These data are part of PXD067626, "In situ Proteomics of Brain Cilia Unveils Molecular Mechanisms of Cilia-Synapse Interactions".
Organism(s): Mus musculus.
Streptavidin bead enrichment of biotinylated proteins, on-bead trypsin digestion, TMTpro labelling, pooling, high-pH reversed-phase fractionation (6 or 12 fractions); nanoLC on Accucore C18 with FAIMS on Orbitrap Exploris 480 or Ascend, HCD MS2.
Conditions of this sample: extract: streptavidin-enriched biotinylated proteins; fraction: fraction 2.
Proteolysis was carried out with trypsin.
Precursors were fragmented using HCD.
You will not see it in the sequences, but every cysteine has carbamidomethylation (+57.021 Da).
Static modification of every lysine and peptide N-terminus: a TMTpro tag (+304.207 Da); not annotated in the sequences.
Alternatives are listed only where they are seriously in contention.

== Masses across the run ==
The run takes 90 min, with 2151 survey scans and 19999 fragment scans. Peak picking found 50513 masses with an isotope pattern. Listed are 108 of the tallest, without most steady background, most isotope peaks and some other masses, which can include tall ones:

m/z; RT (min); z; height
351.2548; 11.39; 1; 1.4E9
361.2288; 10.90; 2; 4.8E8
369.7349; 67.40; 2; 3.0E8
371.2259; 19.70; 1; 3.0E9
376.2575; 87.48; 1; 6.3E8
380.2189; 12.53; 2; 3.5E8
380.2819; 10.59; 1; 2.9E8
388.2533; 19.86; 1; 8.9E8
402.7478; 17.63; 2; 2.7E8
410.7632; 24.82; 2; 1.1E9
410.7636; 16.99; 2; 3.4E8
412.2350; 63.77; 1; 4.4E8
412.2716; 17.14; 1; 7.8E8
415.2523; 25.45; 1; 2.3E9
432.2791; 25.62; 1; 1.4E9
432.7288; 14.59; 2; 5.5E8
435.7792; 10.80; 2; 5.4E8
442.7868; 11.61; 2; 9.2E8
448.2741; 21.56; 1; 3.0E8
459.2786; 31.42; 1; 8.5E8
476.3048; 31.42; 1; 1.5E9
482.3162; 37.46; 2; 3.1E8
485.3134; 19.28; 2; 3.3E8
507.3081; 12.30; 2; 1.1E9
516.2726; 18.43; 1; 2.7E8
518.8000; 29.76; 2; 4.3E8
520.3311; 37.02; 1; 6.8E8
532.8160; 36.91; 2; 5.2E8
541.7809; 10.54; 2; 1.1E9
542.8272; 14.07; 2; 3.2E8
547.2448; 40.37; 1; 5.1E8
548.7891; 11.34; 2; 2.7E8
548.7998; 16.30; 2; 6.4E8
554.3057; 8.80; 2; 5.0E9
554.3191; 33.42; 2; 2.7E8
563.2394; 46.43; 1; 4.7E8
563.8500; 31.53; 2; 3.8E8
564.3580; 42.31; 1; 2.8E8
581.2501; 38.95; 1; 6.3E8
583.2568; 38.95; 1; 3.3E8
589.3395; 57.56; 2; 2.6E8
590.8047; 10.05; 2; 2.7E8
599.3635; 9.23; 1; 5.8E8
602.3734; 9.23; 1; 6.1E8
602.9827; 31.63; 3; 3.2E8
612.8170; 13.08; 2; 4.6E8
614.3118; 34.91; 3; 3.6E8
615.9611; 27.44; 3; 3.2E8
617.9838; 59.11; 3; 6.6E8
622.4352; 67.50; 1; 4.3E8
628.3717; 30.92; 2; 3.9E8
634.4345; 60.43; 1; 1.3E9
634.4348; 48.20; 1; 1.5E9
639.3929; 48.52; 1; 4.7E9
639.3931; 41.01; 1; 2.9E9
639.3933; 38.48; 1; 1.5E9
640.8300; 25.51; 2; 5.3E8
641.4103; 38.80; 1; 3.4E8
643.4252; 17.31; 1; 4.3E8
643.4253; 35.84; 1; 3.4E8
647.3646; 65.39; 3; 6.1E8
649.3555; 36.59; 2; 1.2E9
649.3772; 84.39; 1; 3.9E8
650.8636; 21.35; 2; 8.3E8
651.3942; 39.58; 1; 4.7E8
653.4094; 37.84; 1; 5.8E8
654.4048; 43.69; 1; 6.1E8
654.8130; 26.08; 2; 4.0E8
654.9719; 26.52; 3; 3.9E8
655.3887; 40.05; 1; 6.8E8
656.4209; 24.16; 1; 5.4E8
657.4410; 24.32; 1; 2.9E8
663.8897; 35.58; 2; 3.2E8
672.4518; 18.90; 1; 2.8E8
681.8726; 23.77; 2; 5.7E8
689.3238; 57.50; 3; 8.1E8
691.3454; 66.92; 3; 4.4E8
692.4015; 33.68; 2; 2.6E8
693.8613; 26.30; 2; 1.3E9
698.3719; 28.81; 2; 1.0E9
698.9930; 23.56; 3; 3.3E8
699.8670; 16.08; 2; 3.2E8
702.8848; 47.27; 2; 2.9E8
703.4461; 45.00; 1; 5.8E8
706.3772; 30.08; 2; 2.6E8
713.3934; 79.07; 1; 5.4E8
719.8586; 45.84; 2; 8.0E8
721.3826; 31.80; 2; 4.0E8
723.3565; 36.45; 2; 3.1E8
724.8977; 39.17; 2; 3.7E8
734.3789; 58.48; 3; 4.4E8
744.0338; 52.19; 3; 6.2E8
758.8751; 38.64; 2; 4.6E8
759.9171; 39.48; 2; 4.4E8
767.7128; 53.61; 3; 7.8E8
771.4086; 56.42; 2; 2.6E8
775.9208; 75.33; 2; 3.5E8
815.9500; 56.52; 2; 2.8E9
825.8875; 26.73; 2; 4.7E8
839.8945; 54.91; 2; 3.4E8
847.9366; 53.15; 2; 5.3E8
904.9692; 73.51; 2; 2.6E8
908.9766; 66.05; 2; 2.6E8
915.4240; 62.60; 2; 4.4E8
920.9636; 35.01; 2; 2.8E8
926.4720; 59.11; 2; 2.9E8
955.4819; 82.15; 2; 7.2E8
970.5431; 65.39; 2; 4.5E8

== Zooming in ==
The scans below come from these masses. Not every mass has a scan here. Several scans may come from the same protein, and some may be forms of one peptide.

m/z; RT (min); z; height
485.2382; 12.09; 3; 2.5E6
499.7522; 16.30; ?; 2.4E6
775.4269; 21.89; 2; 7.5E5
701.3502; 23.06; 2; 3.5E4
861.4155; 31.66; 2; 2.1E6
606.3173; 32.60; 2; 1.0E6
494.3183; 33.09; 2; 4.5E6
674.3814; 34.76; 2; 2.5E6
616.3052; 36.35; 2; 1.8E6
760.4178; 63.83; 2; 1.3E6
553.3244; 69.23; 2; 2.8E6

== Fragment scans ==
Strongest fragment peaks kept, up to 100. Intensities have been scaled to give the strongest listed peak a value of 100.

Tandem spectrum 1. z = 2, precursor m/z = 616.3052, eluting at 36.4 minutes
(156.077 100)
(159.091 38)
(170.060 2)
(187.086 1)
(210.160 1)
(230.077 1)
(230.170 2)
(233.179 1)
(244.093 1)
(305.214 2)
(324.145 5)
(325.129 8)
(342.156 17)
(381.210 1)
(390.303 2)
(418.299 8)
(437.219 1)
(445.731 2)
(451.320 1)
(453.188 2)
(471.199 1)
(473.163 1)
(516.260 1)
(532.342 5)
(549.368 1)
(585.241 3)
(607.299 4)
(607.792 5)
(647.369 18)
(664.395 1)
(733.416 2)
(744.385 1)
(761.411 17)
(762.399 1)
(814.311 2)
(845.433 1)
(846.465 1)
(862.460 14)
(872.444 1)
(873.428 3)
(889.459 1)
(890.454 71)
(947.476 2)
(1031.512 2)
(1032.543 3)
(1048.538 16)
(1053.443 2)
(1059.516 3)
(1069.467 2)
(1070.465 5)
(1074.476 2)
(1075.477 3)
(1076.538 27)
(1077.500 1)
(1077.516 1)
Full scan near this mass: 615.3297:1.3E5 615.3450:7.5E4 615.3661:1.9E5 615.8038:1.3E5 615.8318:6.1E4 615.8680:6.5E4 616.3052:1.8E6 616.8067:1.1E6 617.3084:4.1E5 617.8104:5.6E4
Suggested sequence: LNDNEWH [0.99]
Explained peaks: 156.077 = y1 | 159.091 = immonium W | 230.077 = internal ND | 244.093 = internal NE | 305.214 = whole tag | 324.145 = y2-H2O | 342.156 = y2 | 390.303 = a1 | 418.299 = b1 | 453.188 = y3-H2O | 471.199 = y3 | 473.163 = internal NDNE | 532.342 = b2 | 585.241 = y4 | 607.299 = parent-H2O++ | 607.792 = parent-NH3++ | 647.369 = b3 | 733.416 = a4 | 744.385 = b4-NH3 | 761.411 = b4 | 814.311 = y6 | 862.460 = a5 | 872.444 = b5-H2O | 873.428 = b5-NH3 | 890.454 = b5 | 1048.538 = a6 | 1059.516 = b6-NH3 | 1076.538 = b6

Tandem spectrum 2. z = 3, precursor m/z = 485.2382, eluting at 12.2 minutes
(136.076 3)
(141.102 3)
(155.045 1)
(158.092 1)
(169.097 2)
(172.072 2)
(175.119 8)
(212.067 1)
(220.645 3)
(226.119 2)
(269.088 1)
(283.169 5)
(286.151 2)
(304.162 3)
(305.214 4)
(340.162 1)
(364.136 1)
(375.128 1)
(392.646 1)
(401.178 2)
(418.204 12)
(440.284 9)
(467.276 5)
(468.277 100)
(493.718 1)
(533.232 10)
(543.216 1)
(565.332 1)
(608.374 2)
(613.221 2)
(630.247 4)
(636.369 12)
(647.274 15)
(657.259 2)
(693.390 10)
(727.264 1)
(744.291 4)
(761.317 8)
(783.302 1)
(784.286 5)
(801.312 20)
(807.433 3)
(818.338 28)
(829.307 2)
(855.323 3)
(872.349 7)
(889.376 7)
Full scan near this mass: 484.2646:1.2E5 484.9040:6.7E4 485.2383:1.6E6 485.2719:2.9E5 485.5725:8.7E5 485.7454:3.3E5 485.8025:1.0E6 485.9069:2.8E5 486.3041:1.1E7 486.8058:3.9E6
Suggested sequence: YPAGNNDNER [0.99]
Explained peaks: 136.076 = immonium Y | 141.102 = internal PA-CO | 158.092 = y1-NH3 | 169.097 = internal PA | 172.072 = internal GN | 175.119 = y1 | 226.119 = internal PAG | 286.151 = y2-H2O | 304.162 = y2 | 305.214 = whole tag | 340.162 = internal PAGN | 401.178 = y3-NH3 | 418.204 = y3 | 440.284 = a1 | 468.277 = b1 | 493.718 = y9++ | 533.232 = y4 | 565.332 = b2 | 608.374 = a3 | 630.247 = y5-NH3 | 636.369 = b3 | 647.274 = y5 | 693.390 = b4 | 744.291 = y6-NH3 | 761.317 = y6 | 801.312 = y7-NH3 | 807.433 = b5 | 818.338 = y7 | 872.349 = y8-NH3 | 889.376 = y8

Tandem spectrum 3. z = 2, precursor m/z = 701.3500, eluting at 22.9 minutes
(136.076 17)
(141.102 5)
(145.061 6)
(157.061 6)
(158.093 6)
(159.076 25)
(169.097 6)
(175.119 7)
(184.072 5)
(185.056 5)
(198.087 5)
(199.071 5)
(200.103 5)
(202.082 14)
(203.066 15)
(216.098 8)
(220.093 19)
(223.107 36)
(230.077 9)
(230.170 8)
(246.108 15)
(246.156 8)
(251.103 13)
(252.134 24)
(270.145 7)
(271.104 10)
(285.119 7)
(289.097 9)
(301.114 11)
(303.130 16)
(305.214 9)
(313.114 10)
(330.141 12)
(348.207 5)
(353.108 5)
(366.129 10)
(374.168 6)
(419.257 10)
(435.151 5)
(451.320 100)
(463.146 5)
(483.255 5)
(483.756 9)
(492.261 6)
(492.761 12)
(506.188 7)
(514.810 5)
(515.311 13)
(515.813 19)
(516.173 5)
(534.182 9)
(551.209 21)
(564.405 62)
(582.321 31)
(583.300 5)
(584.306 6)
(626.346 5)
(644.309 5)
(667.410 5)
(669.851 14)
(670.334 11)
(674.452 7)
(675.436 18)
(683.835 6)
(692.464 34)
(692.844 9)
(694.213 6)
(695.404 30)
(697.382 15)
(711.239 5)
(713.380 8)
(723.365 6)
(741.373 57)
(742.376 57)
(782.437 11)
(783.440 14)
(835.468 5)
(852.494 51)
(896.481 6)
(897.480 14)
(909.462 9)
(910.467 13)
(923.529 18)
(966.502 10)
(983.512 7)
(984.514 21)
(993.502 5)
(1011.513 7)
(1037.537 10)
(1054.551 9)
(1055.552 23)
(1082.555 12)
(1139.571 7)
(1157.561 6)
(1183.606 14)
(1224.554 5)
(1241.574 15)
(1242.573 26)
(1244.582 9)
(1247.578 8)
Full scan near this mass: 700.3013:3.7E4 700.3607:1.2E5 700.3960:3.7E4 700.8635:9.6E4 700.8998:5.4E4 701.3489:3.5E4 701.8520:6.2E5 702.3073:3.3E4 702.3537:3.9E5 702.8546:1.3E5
Suggested sequence: NYISNSAQSN [0.99]
Explained peaks: 136.076 = immonium Y | 202.082 = y2-H2O | 203.066 = y2-NH3 | 220.093 = y2 | 305.214 = whole tag | 330.141 = y3-H2O | 419.257 = b1 | 582.321 = b2 | 667.410 = a3 | 692.844 = parent-NH3++ | 695.404 = b3 | 782.437 = b4 | 896.481 = b5 | 983.512 = b6 | 1054.551 = b7

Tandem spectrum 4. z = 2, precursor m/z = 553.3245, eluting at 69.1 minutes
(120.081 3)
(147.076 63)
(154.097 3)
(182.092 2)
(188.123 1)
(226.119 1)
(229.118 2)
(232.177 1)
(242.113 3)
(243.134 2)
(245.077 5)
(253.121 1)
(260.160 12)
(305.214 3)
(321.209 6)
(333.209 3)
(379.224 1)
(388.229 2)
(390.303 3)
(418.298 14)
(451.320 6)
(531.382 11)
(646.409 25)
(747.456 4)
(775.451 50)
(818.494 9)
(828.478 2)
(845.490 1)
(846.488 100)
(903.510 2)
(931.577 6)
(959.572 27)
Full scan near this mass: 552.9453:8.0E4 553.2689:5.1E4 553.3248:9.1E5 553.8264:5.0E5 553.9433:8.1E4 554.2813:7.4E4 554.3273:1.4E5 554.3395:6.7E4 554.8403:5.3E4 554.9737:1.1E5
Suggested sequence: LLDEAIQ [0.75]; LIDEAIQ [0.25]
Explained peaks (best match): 147.076 = y1 | 229.118 = internal LD | 243.134 = y2-NH3 | 245.077 = internal DE | 260.160 = y2 | 305.214 = whole tag | 390.303 = a1 | 418.298 = b1 | 531.382 = b2 | 646.409 = b3 | 747.456 = a4 | 775.451 = b4 | 818.494 = a5 | 828.478 = b5-H2O | 846.488 = b5 | 931.577 = a6 | 959.572 = b6

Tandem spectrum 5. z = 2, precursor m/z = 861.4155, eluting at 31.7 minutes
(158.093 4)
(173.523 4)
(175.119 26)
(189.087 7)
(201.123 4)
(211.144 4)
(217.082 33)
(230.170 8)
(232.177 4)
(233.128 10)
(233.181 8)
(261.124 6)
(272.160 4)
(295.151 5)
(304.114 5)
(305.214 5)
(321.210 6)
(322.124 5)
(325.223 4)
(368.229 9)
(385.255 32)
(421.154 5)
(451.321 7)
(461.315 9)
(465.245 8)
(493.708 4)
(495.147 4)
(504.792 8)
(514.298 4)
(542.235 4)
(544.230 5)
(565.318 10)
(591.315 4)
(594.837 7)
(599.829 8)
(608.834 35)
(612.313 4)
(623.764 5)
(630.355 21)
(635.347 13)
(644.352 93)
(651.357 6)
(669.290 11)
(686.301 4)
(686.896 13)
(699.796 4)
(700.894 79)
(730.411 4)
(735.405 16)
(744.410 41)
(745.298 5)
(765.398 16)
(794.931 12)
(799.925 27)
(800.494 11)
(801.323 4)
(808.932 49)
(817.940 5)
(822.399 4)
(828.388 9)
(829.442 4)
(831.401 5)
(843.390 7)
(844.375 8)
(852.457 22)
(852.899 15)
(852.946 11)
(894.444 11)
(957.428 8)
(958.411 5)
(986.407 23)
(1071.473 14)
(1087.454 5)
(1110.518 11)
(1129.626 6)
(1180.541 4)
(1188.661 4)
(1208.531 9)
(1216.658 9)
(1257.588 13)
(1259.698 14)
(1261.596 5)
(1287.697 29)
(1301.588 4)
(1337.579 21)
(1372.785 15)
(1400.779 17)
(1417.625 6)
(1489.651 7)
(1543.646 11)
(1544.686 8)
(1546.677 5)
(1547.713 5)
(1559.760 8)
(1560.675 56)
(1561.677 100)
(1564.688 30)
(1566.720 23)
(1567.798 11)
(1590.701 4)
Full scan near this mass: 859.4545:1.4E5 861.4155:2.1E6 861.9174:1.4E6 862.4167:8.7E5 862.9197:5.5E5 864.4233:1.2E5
Suggested sequence: CFSEENHEPLR [0.99]
Explained peaks: 158.093 = y1-NH3 | 175.119 = y1 | 305.214 = whole tag | 368.229 = y3-NH3 | 385.255 = y3 | 465.245 = b1 | 514.298 = y4 | 612.313 = b2 | 651.357 = y5 | 669.290 = b8++ | 765.398 = y6 | 828.388 = b4 | 852.899 = parent-NH3++ | 894.444 = y7 | 957.428 = b5 | 1071.473 = b6 | 1110.518 = y9 | 1180.541 = a7 | 1208.531 = b7 | 1257.588 = y10 | 1337.579 = b8 | 1547.713 = b10

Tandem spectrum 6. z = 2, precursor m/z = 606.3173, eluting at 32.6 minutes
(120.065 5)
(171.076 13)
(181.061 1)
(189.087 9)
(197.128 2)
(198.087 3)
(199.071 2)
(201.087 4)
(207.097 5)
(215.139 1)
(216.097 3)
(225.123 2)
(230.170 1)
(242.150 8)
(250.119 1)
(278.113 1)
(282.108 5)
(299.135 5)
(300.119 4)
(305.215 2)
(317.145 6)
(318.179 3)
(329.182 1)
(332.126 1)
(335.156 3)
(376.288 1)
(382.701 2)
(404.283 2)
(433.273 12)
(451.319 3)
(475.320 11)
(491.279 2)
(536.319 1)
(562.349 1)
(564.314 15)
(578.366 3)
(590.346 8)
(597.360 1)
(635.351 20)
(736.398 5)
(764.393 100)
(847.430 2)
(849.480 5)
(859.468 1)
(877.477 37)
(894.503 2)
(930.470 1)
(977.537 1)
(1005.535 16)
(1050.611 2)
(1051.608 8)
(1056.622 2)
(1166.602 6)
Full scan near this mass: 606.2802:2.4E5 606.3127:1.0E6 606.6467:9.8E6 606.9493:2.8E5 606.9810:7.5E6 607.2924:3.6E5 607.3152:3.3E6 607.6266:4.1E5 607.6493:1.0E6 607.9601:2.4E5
Suggested sequence: QMAEIQST [0.99]
Explained peaks: 120.065 = y1 | 189.087 = y2-H2O | 198.087 = internal QS-H2O | 201.087 = internal AE | 207.097 = y2 | 216.097 = internal QS | 242.150 = internal IQ | 305.215 = whole tag | 317.145 = y3-H2O | 329.182 = internal IQS | 332.126 = internal MAE | 335.156 = y3 | 433.273 = b1 | 536.319 = a2 | 564.314 = b2 | 635.351 = b3 | 736.398 = a4 | 764.393 = b4 | 849.480 = a5 | 859.468 = b5-H2O | 877.477 = b5 | 977.537 = a6 | 1005.535 = b6

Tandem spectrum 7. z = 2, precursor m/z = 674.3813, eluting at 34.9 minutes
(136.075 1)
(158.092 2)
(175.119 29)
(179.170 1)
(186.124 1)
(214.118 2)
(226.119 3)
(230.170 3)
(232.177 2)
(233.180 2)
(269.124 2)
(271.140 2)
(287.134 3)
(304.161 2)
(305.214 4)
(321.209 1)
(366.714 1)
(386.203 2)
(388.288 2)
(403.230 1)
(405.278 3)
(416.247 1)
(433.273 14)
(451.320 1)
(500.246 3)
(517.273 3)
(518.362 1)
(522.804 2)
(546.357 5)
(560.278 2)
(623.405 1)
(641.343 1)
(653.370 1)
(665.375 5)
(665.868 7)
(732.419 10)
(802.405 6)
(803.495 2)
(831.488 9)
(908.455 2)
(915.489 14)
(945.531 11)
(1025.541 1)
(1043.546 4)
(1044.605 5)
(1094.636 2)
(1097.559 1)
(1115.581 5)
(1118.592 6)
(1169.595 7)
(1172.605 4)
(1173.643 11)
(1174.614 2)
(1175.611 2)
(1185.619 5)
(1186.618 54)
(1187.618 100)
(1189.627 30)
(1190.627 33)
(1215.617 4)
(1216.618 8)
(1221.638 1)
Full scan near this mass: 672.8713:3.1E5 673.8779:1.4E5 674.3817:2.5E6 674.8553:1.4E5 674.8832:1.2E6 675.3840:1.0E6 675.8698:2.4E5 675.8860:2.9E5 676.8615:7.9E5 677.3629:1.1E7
Suggested sequence: QLEGVNVER [0.99]
Explained peaks: 158.092 = y1-NH3 | 175.119 = y1 | 271.140 = internal GVN | 287.134 = y2-NH3 | 304.161 = y2 | 305.214 = whole tag | 386.203 = y3-NH3 | 403.230 = y3 | 405.278 = a1 | 433.273 = b1 | 500.246 = y4-NH3 | 517.273 = y4 | 518.362 = a2 | 546.357 = b2 | 665.375 = parent-H2O++ | 665.868 = parent-NH3++ | 732.419 = b4 | 802.405 = y7 | 803.495 = a5 | 831.488 = b5 | 915.489 = y8 | 945.531 = b6 | 1044.605 = b7 | 1173.643 = b8

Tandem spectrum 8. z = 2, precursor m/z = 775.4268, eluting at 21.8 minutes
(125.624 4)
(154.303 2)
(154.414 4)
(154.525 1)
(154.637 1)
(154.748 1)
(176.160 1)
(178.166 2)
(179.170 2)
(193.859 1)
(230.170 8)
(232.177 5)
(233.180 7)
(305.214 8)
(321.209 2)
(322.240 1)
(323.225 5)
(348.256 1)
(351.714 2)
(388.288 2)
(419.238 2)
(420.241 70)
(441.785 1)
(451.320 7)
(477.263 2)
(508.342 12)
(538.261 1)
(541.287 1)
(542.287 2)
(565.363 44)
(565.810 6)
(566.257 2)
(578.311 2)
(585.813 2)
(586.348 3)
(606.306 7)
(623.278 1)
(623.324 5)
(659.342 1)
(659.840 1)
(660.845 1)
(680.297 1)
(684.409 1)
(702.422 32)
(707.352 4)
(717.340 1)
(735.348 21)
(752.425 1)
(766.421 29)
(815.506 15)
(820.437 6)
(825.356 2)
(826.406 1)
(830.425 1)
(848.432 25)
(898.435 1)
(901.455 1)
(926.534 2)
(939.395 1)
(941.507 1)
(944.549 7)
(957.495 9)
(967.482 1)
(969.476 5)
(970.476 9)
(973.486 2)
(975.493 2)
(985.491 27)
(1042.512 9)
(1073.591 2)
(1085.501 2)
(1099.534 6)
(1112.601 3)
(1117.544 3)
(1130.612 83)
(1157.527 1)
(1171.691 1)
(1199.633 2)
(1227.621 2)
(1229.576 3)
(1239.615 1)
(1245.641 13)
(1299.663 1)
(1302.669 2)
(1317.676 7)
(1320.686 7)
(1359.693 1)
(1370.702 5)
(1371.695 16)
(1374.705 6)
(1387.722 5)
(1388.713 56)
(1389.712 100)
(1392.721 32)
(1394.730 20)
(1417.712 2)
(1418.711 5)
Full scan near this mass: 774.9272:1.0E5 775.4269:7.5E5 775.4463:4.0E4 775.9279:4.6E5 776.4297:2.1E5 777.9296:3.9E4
Suggested sequence: N(deam)GEELHGGK [0.99]
Explained peaks: 305.214 = whole tag | 351.714 = y4++ | 420.241 = b1 | 451.320 = y1 | 477.263 = b2 | 508.342 = y2 | 565.363 = y3 | 565.810 = y8++ | 578.311 = a3 | 606.306 = b3 | 684.409 = y4-H2O | 702.422 = y4 | 707.352 = a4 | 717.340 = b4-H2O | 735.348 = b4 | 766.421 = parent-H2O++ | 815.506 = y5 | 820.437 = a5 | 830.425 = b5-H2O | 848.432 = b5 | 926.534 = y6-H2O | 944.549 = y6 | 957.495 = a6 | 967.482 = b6-H2O | 985.491 = b6 | 1042.512 = b7 | 1073.591 = y7 | 1099.534 = b8 | 1112.601 = y8-H2O | 1130.612 = y8

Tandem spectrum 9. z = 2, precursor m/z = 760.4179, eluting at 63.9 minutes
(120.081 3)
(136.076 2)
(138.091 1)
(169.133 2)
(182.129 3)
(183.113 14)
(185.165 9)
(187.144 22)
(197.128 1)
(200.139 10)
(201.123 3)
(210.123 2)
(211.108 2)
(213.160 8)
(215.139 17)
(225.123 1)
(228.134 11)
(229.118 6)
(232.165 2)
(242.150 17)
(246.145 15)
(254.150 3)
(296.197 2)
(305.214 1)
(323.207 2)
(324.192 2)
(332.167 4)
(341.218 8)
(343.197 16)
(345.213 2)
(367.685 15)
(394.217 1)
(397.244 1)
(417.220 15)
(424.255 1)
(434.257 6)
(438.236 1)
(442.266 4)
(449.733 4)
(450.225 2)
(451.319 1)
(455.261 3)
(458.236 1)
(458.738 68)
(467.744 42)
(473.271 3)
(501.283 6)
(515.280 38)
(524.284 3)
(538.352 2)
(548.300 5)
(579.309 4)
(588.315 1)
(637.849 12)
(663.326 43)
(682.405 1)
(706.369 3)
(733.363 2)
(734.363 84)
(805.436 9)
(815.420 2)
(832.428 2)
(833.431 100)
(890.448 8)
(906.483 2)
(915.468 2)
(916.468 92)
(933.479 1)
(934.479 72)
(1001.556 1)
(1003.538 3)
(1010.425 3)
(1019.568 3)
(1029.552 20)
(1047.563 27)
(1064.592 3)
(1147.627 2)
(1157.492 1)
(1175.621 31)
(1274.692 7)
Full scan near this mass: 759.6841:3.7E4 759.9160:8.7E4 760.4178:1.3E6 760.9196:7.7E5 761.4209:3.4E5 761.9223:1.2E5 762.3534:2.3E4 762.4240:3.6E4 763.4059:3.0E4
Suggested sequence: ENDAVTIQVLN [0.99]
Explained peaks: 183.113 = internal VT-H2O | 185.165 = internal VL-CO | 187.144 = internal TI-CO | 197.128 = internal TI-H2O | 201.123 = internal VT | 213.160 = internal VL | 215.139 = internal TI | 228.134 = y2-H2O | 229.118 = y2-NH3 | 242.150 = internal IQ | 246.145 = y2 | 305.214 = whole tag | 341.218 = internal IQV | 343.197 = internal TIQ | 345.213 = y3 | 434.257 = b1 | 442.266 = internal VTIQ | 455.261 = y4-H2O | 473.271 = y4 | 548.300 = b2 | 663.326 = b3 | 706.369 = a4 | 734.363 = b4 | 805.436 = a5 | 815.420 = b5-H2O | 833.431 = b5 | 906.483 = a6 | 916.468 = b6-H2O | 934.479 = b6 | 1019.568 = a7 | 1029.552 = b7-H2O | 1047.563 = b7 | 1147.627 = a8 | 1175.621 = b8 | 1274.692 = b9

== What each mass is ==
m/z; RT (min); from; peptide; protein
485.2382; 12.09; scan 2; YPAGNNDNER; Nrxn1
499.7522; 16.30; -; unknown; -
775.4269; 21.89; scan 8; N(deam)GEELHGGK; Vps35
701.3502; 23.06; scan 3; NYISNSAQSN; Nrxn1 (or a close relative)
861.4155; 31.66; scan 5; CFSEENHEPLR; Vps35
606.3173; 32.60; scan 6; QMAEIQST; Nrxn1
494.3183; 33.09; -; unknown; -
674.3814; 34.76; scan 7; QLEGVNVER; Vps35
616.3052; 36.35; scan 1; LNDNEWH; Nrxn1 (or a close relative)
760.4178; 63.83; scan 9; ENDAVTIQVLN; Vps35
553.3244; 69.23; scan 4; LLDEAIQ (I or L uncertain); Vps35 (or a close relative)

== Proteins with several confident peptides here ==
- Scans 1, 2, 3 and 6: 4 peptides of Neurexin-1 (Nrxn1, Q9CS84). These scans cover residues 665-672, 811-817, 1244-1253 and 1477-1486 of its 1514 residues. 2 of the peptides could also come from a close relative.
- Scans 4, 5, 7, 8 and 9: 5 peptides of Vacuolar protein sorting-associated protein 35 (Vps35, Q9EQH3). These scans cover residues 15-21, 229-237, 640-650, 686-694 and 734-744 of its 796 residues. 1 of the peptides could also come from a close relative.